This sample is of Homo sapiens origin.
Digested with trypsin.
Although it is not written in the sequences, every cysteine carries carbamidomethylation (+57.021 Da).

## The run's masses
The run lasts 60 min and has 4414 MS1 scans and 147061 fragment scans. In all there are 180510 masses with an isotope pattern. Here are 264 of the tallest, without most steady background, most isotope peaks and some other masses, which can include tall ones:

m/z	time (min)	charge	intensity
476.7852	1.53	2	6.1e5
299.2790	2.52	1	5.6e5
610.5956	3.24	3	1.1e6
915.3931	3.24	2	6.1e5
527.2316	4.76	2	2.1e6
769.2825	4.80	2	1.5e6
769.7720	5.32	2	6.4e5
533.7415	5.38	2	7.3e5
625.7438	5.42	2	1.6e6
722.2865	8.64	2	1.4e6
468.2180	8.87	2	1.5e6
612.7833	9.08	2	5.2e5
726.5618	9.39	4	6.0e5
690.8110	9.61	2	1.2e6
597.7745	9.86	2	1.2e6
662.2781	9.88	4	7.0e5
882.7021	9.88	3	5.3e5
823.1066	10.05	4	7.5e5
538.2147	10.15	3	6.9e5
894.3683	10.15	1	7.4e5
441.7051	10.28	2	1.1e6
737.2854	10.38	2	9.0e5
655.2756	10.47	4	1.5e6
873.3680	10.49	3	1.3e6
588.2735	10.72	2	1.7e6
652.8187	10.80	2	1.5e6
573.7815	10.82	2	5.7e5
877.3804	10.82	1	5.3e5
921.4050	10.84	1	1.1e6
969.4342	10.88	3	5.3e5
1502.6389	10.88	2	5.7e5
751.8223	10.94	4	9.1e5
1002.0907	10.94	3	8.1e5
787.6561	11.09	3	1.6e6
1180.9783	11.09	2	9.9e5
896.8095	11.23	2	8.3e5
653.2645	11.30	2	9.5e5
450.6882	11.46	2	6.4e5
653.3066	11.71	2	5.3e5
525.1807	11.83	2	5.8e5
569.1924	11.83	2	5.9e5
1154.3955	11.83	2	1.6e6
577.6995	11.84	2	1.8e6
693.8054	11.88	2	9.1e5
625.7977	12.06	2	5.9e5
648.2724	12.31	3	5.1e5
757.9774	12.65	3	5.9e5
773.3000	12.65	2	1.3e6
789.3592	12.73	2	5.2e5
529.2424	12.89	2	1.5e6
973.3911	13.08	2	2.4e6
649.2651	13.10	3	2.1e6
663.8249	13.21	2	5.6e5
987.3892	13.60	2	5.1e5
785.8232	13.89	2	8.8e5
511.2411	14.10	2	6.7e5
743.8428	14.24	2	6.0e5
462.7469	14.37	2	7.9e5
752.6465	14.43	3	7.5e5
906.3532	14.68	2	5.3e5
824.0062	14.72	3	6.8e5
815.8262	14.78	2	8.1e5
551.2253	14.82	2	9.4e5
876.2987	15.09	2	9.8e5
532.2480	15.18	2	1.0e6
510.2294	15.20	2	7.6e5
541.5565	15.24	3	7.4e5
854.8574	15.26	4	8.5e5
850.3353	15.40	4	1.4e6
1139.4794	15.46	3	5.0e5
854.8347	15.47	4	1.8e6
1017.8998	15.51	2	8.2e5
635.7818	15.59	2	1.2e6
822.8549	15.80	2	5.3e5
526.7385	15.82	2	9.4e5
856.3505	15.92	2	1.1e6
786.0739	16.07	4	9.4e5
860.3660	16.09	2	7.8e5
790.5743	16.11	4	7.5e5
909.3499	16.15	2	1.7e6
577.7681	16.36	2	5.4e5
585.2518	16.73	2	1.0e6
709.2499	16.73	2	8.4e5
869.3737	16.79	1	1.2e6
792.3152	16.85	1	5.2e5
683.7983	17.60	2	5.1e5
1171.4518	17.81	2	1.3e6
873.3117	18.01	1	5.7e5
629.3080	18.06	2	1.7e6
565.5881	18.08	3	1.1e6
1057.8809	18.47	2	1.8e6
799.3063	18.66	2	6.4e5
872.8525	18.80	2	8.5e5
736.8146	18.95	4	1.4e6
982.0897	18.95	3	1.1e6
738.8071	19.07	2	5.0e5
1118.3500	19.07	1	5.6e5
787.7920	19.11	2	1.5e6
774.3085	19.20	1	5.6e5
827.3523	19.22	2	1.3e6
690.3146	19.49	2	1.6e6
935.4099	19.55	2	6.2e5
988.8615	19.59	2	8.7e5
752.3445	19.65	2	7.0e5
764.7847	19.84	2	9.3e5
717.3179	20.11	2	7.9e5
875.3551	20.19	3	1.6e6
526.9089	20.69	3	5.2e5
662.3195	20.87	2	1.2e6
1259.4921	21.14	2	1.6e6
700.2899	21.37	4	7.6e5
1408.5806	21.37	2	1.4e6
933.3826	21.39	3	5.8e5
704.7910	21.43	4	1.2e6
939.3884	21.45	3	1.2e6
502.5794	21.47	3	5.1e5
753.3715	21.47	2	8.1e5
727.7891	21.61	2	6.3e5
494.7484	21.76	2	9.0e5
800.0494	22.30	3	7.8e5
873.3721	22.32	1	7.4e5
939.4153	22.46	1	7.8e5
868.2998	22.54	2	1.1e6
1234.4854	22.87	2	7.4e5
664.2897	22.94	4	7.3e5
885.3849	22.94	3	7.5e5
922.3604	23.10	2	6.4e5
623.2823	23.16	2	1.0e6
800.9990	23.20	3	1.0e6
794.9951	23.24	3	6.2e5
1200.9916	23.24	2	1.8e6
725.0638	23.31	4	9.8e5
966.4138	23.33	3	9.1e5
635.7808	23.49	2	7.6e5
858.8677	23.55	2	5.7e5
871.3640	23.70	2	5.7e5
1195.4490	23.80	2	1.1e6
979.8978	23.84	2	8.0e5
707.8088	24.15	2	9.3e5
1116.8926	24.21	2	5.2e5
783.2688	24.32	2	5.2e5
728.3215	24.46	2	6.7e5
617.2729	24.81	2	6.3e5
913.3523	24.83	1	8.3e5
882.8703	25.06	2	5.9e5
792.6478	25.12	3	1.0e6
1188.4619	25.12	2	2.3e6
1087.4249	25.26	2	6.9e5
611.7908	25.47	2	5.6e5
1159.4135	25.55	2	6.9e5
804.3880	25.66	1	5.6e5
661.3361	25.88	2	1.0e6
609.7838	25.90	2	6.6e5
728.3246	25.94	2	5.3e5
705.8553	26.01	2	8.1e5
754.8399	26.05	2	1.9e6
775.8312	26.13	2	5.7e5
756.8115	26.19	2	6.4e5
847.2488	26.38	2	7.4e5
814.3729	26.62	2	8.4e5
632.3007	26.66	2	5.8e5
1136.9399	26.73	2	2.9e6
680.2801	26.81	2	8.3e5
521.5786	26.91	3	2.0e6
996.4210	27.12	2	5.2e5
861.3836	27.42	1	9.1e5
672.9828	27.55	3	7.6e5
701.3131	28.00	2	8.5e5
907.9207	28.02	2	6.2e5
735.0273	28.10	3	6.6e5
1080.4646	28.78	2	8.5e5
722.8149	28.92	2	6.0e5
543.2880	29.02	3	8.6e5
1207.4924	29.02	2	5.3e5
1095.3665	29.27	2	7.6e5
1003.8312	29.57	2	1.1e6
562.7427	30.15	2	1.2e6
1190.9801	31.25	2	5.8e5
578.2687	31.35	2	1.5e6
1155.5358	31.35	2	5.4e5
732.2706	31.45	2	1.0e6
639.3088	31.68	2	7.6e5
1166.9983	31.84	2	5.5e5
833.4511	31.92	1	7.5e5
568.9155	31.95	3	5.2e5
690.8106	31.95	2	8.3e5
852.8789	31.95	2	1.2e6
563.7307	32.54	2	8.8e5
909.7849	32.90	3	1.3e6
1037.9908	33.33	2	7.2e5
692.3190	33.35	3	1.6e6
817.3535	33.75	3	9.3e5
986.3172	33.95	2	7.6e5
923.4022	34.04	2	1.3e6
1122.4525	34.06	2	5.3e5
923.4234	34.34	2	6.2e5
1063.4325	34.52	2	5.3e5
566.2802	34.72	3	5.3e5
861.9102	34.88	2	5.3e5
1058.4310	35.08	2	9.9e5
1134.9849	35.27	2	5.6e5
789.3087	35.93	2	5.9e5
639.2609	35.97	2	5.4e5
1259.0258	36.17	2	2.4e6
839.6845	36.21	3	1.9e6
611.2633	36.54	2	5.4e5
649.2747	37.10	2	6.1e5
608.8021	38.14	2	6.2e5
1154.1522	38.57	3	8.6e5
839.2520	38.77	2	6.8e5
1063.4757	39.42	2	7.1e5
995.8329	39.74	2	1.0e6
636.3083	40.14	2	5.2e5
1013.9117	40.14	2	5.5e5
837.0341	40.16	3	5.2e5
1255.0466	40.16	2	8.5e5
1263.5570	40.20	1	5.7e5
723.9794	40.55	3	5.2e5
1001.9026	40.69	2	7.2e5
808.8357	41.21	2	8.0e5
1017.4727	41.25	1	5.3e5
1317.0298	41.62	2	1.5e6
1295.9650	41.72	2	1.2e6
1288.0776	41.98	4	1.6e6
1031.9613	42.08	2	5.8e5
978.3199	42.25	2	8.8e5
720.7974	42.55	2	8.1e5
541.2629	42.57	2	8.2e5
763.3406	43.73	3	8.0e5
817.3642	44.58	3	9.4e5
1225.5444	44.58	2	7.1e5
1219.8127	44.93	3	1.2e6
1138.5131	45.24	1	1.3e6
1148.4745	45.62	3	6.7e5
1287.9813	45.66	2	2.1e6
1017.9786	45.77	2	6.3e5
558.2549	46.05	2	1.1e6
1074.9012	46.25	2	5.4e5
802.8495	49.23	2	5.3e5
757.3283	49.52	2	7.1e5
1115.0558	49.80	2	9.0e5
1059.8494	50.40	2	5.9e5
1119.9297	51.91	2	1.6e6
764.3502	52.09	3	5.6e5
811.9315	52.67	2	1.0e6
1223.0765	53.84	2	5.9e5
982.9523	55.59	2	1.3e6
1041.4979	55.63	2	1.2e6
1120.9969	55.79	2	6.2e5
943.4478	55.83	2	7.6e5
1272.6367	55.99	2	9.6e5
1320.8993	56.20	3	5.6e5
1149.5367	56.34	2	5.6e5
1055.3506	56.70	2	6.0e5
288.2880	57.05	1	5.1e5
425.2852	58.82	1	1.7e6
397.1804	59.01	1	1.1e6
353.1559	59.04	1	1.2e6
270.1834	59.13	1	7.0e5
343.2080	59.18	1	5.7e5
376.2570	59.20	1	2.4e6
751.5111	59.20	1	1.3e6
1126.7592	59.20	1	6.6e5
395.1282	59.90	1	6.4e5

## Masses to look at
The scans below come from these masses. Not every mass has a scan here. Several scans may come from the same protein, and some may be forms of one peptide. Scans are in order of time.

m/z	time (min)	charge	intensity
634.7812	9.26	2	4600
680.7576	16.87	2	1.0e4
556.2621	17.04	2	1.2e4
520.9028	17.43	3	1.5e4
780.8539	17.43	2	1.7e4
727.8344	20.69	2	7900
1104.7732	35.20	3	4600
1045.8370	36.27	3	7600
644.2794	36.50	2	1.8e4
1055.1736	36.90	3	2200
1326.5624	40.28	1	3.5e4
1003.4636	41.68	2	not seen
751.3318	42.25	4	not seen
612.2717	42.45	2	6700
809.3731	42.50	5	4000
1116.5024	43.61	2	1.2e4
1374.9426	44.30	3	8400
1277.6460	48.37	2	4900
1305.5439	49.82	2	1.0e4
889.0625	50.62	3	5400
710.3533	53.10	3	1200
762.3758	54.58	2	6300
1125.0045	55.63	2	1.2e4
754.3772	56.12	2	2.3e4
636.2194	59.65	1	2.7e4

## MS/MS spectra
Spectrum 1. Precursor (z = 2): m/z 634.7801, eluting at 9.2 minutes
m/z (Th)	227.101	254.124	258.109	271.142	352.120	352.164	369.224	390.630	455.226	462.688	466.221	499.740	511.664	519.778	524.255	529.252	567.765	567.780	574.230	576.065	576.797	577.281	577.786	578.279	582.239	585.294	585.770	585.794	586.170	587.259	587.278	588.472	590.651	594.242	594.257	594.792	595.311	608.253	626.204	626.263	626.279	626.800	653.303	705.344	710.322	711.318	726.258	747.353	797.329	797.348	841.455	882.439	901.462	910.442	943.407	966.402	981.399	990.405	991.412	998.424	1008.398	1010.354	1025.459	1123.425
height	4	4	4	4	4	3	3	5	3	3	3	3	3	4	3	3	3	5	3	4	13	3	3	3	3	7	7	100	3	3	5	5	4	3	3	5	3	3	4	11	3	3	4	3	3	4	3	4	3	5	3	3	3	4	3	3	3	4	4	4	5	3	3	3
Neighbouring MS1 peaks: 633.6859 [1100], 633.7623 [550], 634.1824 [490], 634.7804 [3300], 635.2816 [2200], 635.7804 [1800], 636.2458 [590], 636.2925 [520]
Possible sequences:
1. NRPSS[Phospho]EGSINK [50%]
2. NRPS[Phospho]SEGSINK [40%]
Annotation, assuming the first: 254.12 b2-NH3; 524.26 b5-H3PO4; 585.79 parent-H3PO4++; 626.28 parent-NH3++; 653.30 b6-H3PO4; 710.32 b7-H3PO4; 797.35 b8-H3PO4; 910.44 b9-H3PO4; 981.40 y9-NH3; 990.41 b9-H2O; 991.41 b9-H2O isotope; 998.42 y9; 1008.40 b9

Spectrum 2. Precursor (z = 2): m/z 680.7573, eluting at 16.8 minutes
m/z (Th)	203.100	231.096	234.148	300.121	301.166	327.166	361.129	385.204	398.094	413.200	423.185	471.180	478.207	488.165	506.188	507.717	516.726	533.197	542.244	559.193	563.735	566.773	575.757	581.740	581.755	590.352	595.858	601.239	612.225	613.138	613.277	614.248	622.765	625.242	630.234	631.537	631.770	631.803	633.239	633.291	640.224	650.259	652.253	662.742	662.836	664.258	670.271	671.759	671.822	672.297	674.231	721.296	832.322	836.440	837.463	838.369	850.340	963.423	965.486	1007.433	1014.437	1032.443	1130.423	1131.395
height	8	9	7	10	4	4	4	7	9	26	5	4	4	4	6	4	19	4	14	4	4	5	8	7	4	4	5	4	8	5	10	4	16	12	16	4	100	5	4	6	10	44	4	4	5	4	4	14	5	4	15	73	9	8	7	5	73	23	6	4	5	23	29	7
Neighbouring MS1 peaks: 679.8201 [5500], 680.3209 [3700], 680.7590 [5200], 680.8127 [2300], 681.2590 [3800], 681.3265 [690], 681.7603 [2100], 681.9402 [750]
Possible sequences:
1. TES[Phospho]LEAGDDESK [99%]
Annotation: 203.10 a2; 231.10 b2; 300.12 b3-H3PO4; 398.09 b3; 413.20 b4-H3PO4; 478.21 y4; 516.73 y10-H3PO4++; 542.24 b5-H3PO4; 612.23 a5; 613.28 b6-H3PO4; 630.23 y11++; 631.77 parent-H3PO4++; 633.24 y6-NH3; 640.22 b5; 650.26 y6; 671.76 parent-H2O++; 721.30 y7; 832.32 y8-H2O; 850.34 y8; 963.42 y9; 1032.44 y10-H3PO4; 1130.42 y10

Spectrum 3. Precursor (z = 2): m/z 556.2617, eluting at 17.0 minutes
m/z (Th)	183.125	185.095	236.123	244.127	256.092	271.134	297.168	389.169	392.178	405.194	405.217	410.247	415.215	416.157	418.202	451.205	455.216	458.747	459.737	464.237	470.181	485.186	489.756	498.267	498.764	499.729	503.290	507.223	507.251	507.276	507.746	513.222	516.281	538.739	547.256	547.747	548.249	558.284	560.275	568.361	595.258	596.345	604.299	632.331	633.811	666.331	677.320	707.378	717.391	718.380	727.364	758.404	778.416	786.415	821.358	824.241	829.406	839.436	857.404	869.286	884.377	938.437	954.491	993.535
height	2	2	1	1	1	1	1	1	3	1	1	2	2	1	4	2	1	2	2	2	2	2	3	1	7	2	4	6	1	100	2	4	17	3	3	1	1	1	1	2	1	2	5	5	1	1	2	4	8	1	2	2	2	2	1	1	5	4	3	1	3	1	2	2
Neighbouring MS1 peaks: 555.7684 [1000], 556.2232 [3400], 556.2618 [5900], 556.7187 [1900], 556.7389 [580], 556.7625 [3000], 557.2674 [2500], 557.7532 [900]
Possible sequences:
1. RAS[Phospho]LSVQDR [99%]
Annotation: 297.17 b3-H3PO4; 410.25 b4-H3PO4; 418.20 y3; 507.28 parent-H3PO4++; 547.26 parent-H2O++; 547.75 parent-NH3++; 548.25 parent-NH3++ isotope; 595.26 b5; 596.35 b6-H3PO4; 604.30 y5; 717.39 y6; 786.42 y7-H3PO4; 839.44 b8-H3PO4; 884.38 y7

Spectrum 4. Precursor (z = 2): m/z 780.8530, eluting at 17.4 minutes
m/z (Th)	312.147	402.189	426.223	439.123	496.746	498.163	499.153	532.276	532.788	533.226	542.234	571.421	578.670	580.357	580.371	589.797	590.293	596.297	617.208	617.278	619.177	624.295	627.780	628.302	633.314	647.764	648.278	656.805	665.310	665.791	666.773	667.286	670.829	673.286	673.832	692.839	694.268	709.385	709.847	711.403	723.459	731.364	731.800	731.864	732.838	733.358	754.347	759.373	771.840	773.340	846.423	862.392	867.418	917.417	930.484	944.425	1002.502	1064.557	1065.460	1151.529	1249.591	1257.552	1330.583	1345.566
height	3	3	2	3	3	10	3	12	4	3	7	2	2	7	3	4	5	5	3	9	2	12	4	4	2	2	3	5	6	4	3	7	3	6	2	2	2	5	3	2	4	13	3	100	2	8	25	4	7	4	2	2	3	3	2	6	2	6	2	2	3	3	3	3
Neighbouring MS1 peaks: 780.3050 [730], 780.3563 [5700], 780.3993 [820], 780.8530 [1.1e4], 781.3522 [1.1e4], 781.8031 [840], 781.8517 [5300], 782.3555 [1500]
Possible sequences:
1. SKS[Phospho]DPVLHPSEER [99%]
Annotation: 498.16 b4; 532.28 y9++; 589.80 y10++; 590.29 y10++ isotope; 596.30 b6-H3PO4; 617.28 y5; 624.30 y11-H3PO4++; 673.29 y11++; 694.27 b6; 709.39 b7-H3PO4; 731.86 parent-H3PO4++; 754.35 y6; 771.84 parent-H2O++; 867.42 y7; 944.43 b8; 1257.55 b11; 1345.57 y11

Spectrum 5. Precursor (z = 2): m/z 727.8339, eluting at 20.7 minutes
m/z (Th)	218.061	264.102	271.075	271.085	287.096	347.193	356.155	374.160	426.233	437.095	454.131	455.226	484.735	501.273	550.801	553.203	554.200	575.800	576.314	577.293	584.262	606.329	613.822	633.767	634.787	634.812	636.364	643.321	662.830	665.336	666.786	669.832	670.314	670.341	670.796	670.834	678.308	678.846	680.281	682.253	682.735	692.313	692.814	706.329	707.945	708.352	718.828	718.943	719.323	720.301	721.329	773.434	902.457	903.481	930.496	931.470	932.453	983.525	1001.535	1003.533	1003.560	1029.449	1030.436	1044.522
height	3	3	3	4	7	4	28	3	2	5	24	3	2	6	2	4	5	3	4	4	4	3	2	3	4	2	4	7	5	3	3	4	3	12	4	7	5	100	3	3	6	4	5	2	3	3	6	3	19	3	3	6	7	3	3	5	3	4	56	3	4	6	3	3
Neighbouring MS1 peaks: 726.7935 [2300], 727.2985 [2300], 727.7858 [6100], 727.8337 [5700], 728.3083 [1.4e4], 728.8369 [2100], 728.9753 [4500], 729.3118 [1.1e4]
Possible sequences:
1. APEKPLHEVPS[Phospho]GN [99%]
Annotation: 356.16 y4-H3PO4; 426.23 b4; 454.13 y4; 455.23 y5-H3PO4; 501.27 b9++; 553.20 y5; 576.31 int(PLHEV); 584.26 y6-H3PO4; 634.79 y11-H2O++; 636.36 b6; 643.32 y12-H3PO4++; 678.85 parent-H3PO4++; 682.25 y6; 692.31 y12++; 692.81 y12++ isotope; 718.83 parent-H2O++; 719.32 parent-NH3++; 721.33 y7-H3PO4; 773.43 b7; 902.46 b8; 931.47 y9-H3PO4; 983.53 b9-H2O; 1001.54 b9; 1029.45 y9

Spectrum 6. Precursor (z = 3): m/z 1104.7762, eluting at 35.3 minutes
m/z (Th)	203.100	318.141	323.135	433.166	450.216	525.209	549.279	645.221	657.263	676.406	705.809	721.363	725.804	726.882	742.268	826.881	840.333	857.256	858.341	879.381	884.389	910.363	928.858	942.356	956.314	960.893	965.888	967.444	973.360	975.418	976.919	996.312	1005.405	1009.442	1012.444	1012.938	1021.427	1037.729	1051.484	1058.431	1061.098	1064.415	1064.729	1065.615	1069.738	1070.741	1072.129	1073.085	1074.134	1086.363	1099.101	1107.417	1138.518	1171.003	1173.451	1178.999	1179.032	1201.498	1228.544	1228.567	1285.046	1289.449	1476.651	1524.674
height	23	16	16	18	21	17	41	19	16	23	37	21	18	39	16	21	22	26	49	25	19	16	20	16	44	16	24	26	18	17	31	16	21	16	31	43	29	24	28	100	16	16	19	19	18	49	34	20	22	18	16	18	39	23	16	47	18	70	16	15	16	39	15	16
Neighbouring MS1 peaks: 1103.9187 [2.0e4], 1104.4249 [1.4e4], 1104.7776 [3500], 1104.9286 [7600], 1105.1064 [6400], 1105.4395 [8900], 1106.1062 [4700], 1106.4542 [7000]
Possible sequences:
1. TTS[Phospho]EDNEVFGEADANQNNGTSSQDTAVTDSK [60%]
2. T[Phospho]TSEDNEVFGEADANQNNGTSSQDTAVTDSK [20%]
3. TT[Phospho]SEDNEVFGEADANQNNGTSSQDTAVTDSK [5%]
Annotation, assuming the first: 203.10 b2; 450.22 y4; 549.28 y5; 705.81 y14++; 721.36 y7; 826.88 y16++; 857.26 b7; 858.34 b8-H3PO4; 956.31 b8; 976.92 y19++; 1005.41 b9-H3PO4; 1012.44 y20++; 1012.94 y20++ isotope; 1051.48 y10; 1072.13 parent-H3PO4+++; 1086.36 b9-NH3; 1099.10 parent-NH3+++; 1138.52 y11; 1179.00 y23++; 1228.54 y24++; 1289.45 b11; 1524.67 y15

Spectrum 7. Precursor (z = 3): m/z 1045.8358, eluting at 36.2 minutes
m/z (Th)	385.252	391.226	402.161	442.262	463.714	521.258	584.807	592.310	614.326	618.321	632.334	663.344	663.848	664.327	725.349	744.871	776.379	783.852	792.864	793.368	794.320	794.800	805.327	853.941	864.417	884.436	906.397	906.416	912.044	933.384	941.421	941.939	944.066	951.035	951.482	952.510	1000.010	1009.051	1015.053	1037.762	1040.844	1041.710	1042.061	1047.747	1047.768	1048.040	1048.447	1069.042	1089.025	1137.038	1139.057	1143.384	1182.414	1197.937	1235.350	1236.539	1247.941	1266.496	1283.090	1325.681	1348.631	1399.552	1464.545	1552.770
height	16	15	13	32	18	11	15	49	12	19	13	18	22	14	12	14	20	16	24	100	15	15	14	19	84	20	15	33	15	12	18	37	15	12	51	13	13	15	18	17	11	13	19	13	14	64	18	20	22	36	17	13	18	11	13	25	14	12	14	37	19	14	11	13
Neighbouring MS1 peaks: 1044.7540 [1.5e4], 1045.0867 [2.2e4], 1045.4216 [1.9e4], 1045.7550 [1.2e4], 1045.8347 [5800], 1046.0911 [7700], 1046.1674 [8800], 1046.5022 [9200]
Possible sequences:
1. KYGGSVGSQPPPVAPEPGPVPSS[Phospho]PSQEPPTK [50%]
2. KYGGSVGSQPPPVAPEPGPVPS[Phospho]SPSQEPPTK [20%]
3. KYGGSVGSQPPPVAPEPGPVPSSPS[Phospho]QEPPTK [15%]
Annotation, assuming the first: 442.26 y4; 521.26 b11-NH3++; 592.31 b6; 618.32 y12-H3PO4++; 663.34 b14++; 663.85 b14++ isotope; 776.38 b16++; 783.85 y15-H2O++; 792.86 y15++; 864.42 b9; 941.42 y18++; 951.48 b20++; 1000.01 b21++; 1283.09 b26++; 1325.68 b14

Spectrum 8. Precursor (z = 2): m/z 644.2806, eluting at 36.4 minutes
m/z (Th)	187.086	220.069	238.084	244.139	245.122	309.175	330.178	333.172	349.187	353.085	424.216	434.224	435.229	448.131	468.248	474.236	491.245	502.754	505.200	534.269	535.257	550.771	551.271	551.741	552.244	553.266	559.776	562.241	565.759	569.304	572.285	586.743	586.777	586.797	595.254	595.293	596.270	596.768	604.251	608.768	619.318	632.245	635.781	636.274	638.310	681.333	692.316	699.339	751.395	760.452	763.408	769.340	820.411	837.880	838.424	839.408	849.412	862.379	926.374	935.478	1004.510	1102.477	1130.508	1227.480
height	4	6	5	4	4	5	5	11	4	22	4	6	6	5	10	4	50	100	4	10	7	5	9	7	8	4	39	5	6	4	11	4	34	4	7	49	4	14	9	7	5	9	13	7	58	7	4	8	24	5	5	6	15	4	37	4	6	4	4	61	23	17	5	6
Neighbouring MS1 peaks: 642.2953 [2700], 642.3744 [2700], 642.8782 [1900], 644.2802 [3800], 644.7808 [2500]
Possible sequences:
1. ANS[Phospho]PSLFGTEGK [99%]
Annotation: 333.17 y3; 353.09 b3; 434.22 y4; 468.25 y9++; 491.25 y5; 502.75 y10-H3PO4++; 551.74 y10++; 552.24 y10++ isotope; 559.78 y11-H3PO4++; 595.29 parent-H3PO4++; 608.77 y11++; 632.25 b6-H2O; 638.31 y6; 699.34 b7-H3PO4; 751.40 y7; 820.41 y8-H2O; 838.42 y8; 935.48 y9; 1004.51 y10-H3PO4; 1102.48 y10

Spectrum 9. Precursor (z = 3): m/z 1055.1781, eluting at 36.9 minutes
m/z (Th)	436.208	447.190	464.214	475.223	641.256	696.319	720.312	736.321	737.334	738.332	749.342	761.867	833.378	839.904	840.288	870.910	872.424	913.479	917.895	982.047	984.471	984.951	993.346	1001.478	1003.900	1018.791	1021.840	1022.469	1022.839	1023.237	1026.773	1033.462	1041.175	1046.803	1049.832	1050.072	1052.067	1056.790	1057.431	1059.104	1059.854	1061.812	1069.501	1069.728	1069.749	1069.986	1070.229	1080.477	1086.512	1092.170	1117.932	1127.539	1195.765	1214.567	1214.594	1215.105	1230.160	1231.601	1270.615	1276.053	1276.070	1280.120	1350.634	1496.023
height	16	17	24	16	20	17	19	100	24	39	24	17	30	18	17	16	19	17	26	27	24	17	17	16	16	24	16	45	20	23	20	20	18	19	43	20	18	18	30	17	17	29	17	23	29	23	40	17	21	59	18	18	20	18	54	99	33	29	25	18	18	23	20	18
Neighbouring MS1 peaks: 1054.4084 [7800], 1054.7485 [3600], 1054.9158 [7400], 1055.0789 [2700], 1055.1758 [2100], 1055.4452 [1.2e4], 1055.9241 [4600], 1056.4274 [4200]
Possible sequences:
1. YGGSVGSQPPPVAPEPGPVPSS[Phospho]PSQEPPTKR [25%]
2. YGGSVGSQPPPVAPEPGPVPS[Phospho]SPSQEPPTKR [15%]
3. YGGSVGSQPPPVAPEPGPVPSSPS[Phospho]QEPPTKR [10%]
4. YGGSVGSQPPPVAPEPGPVPSSPSQEPPT[Phospho]KR [5%]
Annotation, assuming the first: 464.21 b5; 736.32 b8; 833.38 b9; 870.91 y16++; 1214.59 y23++; 1215.11 y23++ isotope; 1350.63 y26++

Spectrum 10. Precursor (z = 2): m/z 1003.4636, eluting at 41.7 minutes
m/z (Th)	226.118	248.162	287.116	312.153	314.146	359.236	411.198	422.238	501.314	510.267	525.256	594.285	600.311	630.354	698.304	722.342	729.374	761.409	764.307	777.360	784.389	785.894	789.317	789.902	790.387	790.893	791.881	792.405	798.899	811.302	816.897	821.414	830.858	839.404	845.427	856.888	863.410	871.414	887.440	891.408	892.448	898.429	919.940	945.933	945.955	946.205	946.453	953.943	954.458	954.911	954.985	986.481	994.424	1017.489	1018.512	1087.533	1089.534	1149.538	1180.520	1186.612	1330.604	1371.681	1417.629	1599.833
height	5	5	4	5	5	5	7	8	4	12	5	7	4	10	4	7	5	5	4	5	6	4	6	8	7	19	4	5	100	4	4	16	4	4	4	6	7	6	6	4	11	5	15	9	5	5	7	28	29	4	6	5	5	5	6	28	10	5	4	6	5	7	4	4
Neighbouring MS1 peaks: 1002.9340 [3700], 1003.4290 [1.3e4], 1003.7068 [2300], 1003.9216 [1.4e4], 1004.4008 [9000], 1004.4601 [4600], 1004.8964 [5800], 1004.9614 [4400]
Possible sequences:
1. S[Phospho]LEPQGQVAEQEEAAALR [99%]
Annotation: 226.12 int(PQ); 312.15 b3-H3PO4; 314.15 int(QGQ); 359.24 y3; 411.20 int(PQGQ); 501.31 y5; 510.27 int(PQGQV); 594.29 b6-H3PO4; 630.35 y6; 722.34 b7-H3PO4; 789.90 y15-H2O++; 790.39 y15-NH3++; 798.90 y15++; 821.41 b8-H3PO4; 863.41 y16++; 892.45 b9-H3PO4; 1087.53 y10; 1149.54 b11-H3PO4; 1186.61 y11; 1371.68 y13

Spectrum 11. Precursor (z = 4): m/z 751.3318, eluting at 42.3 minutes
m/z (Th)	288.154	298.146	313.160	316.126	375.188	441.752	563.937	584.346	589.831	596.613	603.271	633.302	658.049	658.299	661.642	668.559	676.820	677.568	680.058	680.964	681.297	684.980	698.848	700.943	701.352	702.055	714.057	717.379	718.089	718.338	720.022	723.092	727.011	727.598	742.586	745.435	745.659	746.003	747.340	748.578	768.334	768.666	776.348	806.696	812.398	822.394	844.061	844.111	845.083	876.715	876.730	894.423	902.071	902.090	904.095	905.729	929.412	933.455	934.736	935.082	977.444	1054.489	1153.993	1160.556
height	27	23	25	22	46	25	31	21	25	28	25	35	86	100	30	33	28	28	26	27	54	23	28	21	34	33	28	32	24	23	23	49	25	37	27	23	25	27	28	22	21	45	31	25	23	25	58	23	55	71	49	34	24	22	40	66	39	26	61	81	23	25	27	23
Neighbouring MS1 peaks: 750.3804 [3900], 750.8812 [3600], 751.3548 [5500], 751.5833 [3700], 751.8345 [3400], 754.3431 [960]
Possible sequences: unassigned

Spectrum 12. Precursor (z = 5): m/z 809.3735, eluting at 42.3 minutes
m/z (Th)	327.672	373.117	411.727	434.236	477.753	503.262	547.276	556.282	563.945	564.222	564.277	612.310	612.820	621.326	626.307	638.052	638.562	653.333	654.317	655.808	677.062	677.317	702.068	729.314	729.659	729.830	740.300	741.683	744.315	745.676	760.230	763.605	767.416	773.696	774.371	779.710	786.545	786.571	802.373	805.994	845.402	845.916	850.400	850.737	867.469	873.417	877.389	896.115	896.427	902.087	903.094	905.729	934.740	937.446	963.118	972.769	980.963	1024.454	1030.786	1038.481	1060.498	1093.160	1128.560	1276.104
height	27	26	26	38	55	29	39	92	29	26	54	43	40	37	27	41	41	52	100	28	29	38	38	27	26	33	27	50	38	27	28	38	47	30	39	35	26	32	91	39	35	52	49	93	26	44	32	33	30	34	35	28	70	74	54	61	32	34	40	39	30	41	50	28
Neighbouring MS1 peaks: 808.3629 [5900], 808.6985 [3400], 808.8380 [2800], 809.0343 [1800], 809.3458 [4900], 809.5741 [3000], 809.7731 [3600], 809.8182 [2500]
Possible sequences:
1. RPPSQSLTSSSLSS[Phospho]PDIFDSPSPEEDKEEHISLAHR [65%]
2. RPPSQSLTSSSLS[Phospho]SPDIFDSPSPEEDKEEHISLAHR [20%]
Annotation, assuming the first: 434.24 b8++; 477.75 b9++; 556.28 b11-NH3++; 563.95 y14+++; 564.28 y14+++ isotope; 612.82 b12-NH3++; 621.33 b12++; 653.33 b6; 654.32 y17+++; 741.68 y19+++; 845.40 y14++; 867.47 b8; 905.73 y23+++; 934.74 y24+++; 937.45 y16++; 980.96 y17++; 1038.48 y18++; 1093.16 y29+++; 1128.56 b11

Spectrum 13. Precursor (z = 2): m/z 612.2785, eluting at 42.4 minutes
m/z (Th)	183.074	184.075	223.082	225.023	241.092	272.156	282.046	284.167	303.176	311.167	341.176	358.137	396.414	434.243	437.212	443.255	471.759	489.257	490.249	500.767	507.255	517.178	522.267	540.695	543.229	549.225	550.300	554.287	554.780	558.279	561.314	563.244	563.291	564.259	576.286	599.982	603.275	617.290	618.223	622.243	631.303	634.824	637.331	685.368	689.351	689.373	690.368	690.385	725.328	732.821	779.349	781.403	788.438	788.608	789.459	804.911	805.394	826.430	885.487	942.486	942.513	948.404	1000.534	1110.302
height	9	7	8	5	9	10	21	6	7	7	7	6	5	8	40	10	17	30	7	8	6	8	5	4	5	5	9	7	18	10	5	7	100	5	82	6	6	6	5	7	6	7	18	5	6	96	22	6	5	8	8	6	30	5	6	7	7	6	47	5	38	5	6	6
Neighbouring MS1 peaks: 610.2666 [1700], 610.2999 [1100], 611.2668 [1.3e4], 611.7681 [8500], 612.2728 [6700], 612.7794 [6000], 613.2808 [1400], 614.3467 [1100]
Possible sequences:
1. S[Phospho]GGGPVLSWQR [99%]
Annotation: 184.08 b3-H3PO4; 225.02 b2; 241.09 b4-H3PO4; 282.05 b3; 303.18 y2; 434.24 y7-H2O++; 437.21 b6-H3PO4; 443.26 y7++; 471.76 y8++; 489.26 y3; 517.18 b6-H2O; 550.30 b7-H3PO4; 558.28 y4-H2O; 563.29 parent-H3PO4++; 576.29 y4; 603.28 parent-H2O++; 637.33 b8-H3PO4; 689.37 y5; 788.44 y6; 885.49 y7; 942.51 y8

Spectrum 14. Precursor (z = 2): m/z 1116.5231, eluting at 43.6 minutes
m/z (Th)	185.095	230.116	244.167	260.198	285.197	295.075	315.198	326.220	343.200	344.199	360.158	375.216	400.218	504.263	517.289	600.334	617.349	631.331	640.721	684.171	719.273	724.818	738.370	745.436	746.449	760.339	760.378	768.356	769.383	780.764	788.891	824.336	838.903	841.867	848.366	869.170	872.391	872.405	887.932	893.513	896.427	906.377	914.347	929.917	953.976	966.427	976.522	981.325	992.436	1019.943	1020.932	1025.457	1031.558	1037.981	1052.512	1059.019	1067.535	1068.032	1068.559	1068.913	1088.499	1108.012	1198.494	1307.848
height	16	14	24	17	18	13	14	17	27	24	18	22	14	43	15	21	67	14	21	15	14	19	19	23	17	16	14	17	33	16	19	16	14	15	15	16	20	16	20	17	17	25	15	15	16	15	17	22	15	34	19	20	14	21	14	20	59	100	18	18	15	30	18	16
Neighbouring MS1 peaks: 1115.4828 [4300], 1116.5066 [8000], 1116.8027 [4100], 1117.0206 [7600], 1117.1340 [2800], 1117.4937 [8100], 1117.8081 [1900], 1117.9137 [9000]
Possible sequences:
1. SAALQSTQS[Phospho]QEEFKLEDLK [70%]
2. SAALQST[Phospho]QSQEEFKLEDLK [10%]
3. SAALQS[Phospho]TQSQEEFKLEDLK [5%]
Annotation, assuming the first: 230.12 b3; 260.20 y2; 343.20 b4; 400.22 int(ALQS); 504.26 y4; 600.33 y5-NH3; 617.35 y5; 631.33 y10-NH3++; 738.37 y12-H3PO4++; 745.44 y6; 769.38 b8-H2O; 788.89 y13-H3PO4++; 872.39 y14-H2O++; 896.43 y15-H3PO4++; 1067.54 parent-H3PO4++; 1068.03 parent-H3PO4++ isotope; 1108.01 parent-NH3++

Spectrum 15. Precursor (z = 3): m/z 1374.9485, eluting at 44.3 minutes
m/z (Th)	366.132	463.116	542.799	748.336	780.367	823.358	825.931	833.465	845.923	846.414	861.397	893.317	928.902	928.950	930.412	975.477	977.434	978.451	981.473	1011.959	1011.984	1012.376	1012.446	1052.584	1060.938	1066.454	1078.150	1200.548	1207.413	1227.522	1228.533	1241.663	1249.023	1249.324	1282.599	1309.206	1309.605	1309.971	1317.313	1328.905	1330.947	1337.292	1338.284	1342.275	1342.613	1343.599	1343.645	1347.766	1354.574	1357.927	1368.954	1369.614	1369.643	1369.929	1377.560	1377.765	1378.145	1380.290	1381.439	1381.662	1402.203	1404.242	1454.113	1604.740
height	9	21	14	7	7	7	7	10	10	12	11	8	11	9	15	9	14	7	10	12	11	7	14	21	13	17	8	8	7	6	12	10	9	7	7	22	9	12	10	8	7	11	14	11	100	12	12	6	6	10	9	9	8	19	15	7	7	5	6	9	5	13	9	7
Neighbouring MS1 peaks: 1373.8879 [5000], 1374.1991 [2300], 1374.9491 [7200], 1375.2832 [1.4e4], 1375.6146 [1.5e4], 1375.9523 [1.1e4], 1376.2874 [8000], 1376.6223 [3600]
Possible sequences:
1. RPPSQSLTSSSLSSPDIFDS[Phospho]PS[Phospho]PEEDKEEHISLAHR [45%]
2. RPPSQSLTSSSLSSPDIFDS[Phospho]PSPEEDKEEHIS[Phospho]LAHR [5%]
Annotation, assuming the first: 833.47 y7; 928.90 y15++; 977.43 y16++; 1011.96 y17-H3PO4++; 1060.94 y17++; 1241.66 b12; 1342.28 parent-H3PO4+++; 1354.57 y22++; 1368.95 parent-H2O+++

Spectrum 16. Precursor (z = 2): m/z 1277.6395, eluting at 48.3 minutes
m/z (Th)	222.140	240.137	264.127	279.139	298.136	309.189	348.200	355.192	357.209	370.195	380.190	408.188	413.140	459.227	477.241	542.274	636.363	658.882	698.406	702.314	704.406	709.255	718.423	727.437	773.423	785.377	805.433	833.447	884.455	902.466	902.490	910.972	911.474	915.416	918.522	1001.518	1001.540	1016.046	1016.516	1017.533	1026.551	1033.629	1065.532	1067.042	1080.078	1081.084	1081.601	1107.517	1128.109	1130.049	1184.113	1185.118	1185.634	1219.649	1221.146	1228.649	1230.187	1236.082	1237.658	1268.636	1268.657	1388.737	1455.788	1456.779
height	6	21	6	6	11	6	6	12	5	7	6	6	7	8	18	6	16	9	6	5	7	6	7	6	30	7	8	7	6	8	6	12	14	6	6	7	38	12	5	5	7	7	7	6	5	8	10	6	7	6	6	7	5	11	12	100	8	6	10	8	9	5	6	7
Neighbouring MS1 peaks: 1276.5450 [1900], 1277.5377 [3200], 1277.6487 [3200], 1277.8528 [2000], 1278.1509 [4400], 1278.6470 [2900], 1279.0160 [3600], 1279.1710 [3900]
Relative to scan 5, this peptide measures about 1099.61 Da heavier. Recurring here: scan 5's b6, b7, b8 and b9.
Possible sequences:
1. APEKPLHEVPSGNS[Phospho]LLSSETILR [50%]
2. APEKPLHEVPS[Phospho]GNSLLSSETILR [45%]
Annotation, assuming the first: 298.14 b3; 348.20 int(PLH); 380.19 int(LHE); 477.24 int(PLHE); 636.36 b6; 718.42 y6; 773.42 b7; 805.43 y7; 884.46 b8-H2O; 902.47 b8; 910.97 y17-H3PO4++; 911.47 y17-H3PO4++ isotope; 918.52 y8; 1001.54 b9; 1016.05 y19-H3PO4++; 1016.52 y18++; 1080.08 y20-H3PO4++; 1185.63 b11; 1228.65 parent-H3PO4++; 1268.64 parent-H2O++; 1455.79 y14-H3PO4; 1456.78 y14-H3PO4 isotope

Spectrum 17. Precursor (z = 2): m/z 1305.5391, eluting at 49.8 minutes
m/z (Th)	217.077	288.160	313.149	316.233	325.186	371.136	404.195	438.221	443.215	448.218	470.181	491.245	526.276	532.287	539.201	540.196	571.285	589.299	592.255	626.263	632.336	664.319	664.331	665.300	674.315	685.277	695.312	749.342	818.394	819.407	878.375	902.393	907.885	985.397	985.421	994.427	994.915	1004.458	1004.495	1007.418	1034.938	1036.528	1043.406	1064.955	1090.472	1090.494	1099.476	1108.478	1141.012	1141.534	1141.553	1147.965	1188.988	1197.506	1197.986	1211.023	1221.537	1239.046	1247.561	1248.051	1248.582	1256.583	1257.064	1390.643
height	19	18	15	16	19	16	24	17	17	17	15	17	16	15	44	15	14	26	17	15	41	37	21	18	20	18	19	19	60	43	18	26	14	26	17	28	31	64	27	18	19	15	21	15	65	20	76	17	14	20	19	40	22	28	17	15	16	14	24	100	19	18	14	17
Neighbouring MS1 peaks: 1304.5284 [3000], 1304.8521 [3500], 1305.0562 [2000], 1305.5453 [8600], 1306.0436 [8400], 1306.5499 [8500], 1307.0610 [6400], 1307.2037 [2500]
Possible sequences:
1. TDVPLSS[Phospho]AEEAECHWADTELNR [50%]
2. TDVPLS[Phospho]SAEEAECHWADTELNR [40%]
Annotation, assuming the first: 288.16 a3; 632.34 y5; 818.39 y7; 1004.50 y8; 1141.53 y9; 1147.97 y19++; 1188.99 y20-NH3++; 1197.51 y20++

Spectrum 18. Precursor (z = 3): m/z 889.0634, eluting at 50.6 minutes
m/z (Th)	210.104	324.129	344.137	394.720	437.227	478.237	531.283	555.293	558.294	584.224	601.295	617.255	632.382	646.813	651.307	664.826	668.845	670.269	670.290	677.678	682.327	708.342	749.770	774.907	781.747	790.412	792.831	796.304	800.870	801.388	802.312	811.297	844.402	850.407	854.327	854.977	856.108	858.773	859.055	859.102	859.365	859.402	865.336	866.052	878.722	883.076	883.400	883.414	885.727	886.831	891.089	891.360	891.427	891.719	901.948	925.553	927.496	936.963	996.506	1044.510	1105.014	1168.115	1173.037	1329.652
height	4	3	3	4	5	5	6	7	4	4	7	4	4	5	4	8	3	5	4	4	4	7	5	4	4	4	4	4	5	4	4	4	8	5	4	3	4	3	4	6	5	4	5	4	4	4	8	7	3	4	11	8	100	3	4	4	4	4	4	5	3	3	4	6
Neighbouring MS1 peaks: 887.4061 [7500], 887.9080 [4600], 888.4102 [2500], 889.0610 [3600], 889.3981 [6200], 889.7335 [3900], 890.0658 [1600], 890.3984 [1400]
Possible sequences:
1. AHDGGIY[Phospho]AISWSPDSTHLLSASGDK [80%]
Annotation: 324.13 b3; 558.29 y11++; 617.26 b11-H2O++; 800.87 y15++; 844.40 y16++; 865.34 b8; 883.08 parent-H2O+++; 883.40 parent-NH3+++; 883.41 parent-H2O+++ isotope; 927.50 y9

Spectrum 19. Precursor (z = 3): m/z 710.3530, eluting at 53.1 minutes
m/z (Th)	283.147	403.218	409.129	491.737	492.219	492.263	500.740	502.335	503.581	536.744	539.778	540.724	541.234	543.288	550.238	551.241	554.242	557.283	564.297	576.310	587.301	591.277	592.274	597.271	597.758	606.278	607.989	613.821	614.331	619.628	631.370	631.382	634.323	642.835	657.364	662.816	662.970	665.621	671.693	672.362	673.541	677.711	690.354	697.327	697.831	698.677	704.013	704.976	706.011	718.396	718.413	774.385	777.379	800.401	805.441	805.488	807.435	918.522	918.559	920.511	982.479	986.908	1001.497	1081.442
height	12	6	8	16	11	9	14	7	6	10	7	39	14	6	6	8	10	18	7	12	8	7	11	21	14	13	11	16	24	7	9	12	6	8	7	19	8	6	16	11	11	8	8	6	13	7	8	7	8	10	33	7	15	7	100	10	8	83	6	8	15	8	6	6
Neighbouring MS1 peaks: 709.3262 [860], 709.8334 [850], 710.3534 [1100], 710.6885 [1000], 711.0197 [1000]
Possible sequences:
1. PLHEVPSGNS[Phospho]LLSSETILR [45%]
2. PLHEVPS[Phospho]GNSLLSSETILR [45%]
Annotation, assuming the first: 403.22 y7++; 500.74 b10-H3PO4++; 502.34 y4; 540.72 b10-H2O++; 557.28 b11-H3PO4++; 576.31 b5; 597.27 b11-H2O++; 597.76 b11-NH3++; 606.28 b11++; 613.82 b12-H3PO4++; 631.38 y5; 662.82 b12++; 677.71 parent-H3PO4+++; 697.33 b13-H2O++; 697.83 b13-NH3++; 718.41 y6; 777.38 y14++; 805.44 y7; 918.52 y8; 1081.44 b10-NH3

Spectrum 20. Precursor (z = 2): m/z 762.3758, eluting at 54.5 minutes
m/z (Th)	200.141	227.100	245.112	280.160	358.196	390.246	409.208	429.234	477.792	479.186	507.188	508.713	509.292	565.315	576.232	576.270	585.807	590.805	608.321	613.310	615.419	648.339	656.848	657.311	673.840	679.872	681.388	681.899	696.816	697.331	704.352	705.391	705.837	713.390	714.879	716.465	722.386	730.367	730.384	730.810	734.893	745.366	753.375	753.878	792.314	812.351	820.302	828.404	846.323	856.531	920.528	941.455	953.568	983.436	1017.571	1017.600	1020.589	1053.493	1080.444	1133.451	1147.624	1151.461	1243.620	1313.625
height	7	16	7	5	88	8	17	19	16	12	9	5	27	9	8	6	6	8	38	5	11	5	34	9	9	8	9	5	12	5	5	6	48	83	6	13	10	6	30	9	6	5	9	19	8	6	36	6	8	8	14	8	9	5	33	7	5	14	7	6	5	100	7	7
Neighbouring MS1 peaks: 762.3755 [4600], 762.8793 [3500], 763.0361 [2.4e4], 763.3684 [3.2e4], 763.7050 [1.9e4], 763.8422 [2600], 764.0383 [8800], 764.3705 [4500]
Possible sequences:
1. LPS[Phospho]EPGM[Oxidation]TLLTIR [99%]
Annotation: 409.21 b4-H3PO4; 507.19 b4; 509.29 y9++; 608.32 y11-H3PO4++; 615.42 y5; 656.85 y12-H3PO4++; 657.31 y11++; 673.84 y12-CH4SO++; 697.33 y12-NH3++; 705.84 y12++; 713.39 parent-H3PO4++; 716.47 y6; 730.38 parent-CH4SO++; 753.38 parent-H2O++; 856.53 y8-CH4SO; 920.53 y8; 1017.57 y9; 1313.63 y11

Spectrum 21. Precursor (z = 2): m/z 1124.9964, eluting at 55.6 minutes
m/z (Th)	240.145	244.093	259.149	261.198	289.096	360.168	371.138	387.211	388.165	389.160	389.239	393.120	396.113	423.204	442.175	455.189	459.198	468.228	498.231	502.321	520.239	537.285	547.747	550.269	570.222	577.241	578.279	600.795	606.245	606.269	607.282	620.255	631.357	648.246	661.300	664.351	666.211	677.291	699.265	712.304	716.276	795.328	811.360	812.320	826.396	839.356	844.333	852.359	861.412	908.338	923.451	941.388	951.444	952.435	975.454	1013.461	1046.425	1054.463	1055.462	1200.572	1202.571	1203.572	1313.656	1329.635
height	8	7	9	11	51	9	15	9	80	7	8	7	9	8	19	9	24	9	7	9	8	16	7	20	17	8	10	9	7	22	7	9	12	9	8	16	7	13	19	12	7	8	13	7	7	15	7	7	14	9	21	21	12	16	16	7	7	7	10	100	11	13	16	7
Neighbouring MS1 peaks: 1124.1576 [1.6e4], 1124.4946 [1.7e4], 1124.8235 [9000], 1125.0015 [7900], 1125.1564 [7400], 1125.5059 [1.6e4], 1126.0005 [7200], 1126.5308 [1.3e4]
Possible sequences:
1. CQVAFS[Phospho]YLPQNDDELELK [98%]
Annotation: 289.10 b2; 360.17 a3; 371.14 b3-NH3; 388.17 b3; 389.24 y3; 442.18 b4-NH3; 455.19 int(PQND); 459.20 b4; 502.32 y4; 600.80 y10++; 606.27 b5; 631.36 y5; 861.41 y7; 951.44 b8-H3PO4; 975.45 y8; 1200.57 y10; 1313.66 y11

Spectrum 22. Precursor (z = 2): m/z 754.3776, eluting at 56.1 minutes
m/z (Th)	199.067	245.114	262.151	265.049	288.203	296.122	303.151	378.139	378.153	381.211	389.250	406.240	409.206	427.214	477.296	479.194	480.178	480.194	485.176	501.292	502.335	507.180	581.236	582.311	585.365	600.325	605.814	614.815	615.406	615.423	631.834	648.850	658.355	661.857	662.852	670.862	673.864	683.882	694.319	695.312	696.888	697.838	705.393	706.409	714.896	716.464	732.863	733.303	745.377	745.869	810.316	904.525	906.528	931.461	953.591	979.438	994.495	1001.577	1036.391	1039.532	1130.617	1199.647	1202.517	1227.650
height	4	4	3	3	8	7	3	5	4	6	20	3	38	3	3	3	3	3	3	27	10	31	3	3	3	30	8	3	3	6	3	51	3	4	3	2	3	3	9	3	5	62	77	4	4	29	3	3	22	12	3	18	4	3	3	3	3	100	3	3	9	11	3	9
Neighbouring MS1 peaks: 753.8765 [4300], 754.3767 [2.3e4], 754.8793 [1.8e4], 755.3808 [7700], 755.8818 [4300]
Against scan 20, the neutral mass is about 16.00 Da lighter. Recurring here: scan 20's b4, y5 and y6. Shifted by that mass, divided by the ion's charge: that scan's y8 to 904.53, y9 to 1001.58, y9++ to 501.29, y12++ to 697.84.
Possible sequences:
1. LPS[Phospho]EPGMTLLTIR [99%]
Annotation: 288.20 y2; 378.14 b3; 389.25 y3; 409.21 b4-H3PO4; 501.29 y9++; 502.34 y4; 507.18 b4; 600.33 y11-H3PO4++; 615.42 y5; 648.85 y12-H3PO4++; 694.32 b7-H3PO4; 697.84 y12++; 705.39 parent-H3PO4++; 716.46 y6; 745.38 parent-H2O++; 745.87 parent-NH3++; 904.53 y8; 1001.58 y9; 1130.62 y10; 1199.65 y11-H3PO4

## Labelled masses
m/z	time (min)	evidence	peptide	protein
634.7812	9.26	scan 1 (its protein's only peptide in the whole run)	NRPSS[Phospho]EGSINK (site uncertain)	CDC14A (rests on one peptide)
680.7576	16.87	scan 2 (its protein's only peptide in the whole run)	TES[Phospho]LEAGDDESK	ZC3H13 (rests on one peptide)
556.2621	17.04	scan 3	RAS[Phospho]LSVQDR	PARP10
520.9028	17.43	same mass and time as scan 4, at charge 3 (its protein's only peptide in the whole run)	SKS[Phospho]DPVLHPSEER	ENTREP1 (rests on one peptide)
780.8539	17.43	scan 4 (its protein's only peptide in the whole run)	SKS[Phospho]DPVLHPSEER	ENTREP1 (rests on one peptide)
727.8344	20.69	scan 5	APEKPLHEVPS[Phospho]GN	SH3KBP1
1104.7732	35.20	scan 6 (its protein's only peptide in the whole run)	TTS[Phospho]EDNEVFGEADANQNNGTSSQDTAVTDSK (site uncertain)	MBP (rests on one peptide)
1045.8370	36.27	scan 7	KYGGSVGSQPPPVAPEPGPVPSS[Phospho]PSQEPPTK (site uncertain)	UBXN1
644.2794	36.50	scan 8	ANS[Phospho]PSLFGTEGK	SH3KBP1
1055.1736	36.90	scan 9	YGGSVGSQPPPVAPEPGPVPSS[Phospho]PSQEPPTKR (only a guess)	UBXN1, if the peptide is right
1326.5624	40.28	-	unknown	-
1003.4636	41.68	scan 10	S[Phospho]LEPQGQVAEQEEAAALR	PARP10
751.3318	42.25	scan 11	unknown	-
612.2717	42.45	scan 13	S[Phospho]GGGPVLSWQR	PARP10
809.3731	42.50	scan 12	RPPSQSLTSSSLSS[Phospho]PDIFDSPSPEEDKEEHISLAHR (site uncertain)	SH3KBP1
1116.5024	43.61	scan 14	SAALQSTQS[Phospho]QEEFKLEDLK (site uncertain)	AIDA
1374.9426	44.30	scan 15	RPPSQSLTSSSLSSPDIFDS[Phospho]PS[Phospho]PEEDKEEHISLAHR (only a guess)	SH3KBP1, if the peptide is right
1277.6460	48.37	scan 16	APEKPLHEVPSGNS[Phospho]LLSSETILR (site uncertain)	SH3KBP1
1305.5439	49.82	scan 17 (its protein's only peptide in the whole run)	TDVPLSS[Phospho]AEEAECHWADTELNR (site uncertain)	POMGNT1 (rests on one peptide)
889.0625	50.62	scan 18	AHDGGIY[Phospho]AISWSPDSTHLLSASGDK (uncertain)	WDR1, if the peptide is right
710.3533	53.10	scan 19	PLHEVPSGNS[Phospho]LLSSETILR (site uncertain)	SH3KBP1
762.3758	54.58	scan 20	LPS[Phospho]EPGM[Oxidation]TLLTIR	AIDA
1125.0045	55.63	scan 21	CQVAFS[Phospho]YLPQNDDELELK	SH3KBP1
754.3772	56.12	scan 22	LPS[Phospho]EPGMTLLTIR	AIDA
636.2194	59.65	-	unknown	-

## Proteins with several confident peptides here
- Scans 3, 10 and 13: 3 peptides of Protein mono-ADP-ribosyltransferase PARP10 (PARP10, Q53GL7). These scans cover residues 37-47, 663-680 and 923-931 of its 1025 residues.
- Scans 5, 8, 12, 16, 19 and 21: 6 peptides of SH3 domain-containing kinase-binding protein 1 (SH3KBP1, Q96B97). These scans cover residues 69-91, 103-120, 490-525 and 585-596 of its 665 residues. Scan 15 may belong here too.
- Scans 14, 20 and 22: 2 peptides of Axin interactor, dorsalization-associated protein (AIDA, Q96BJ3). These scans cover residues 74-92 and 160-172 of its 306 residues.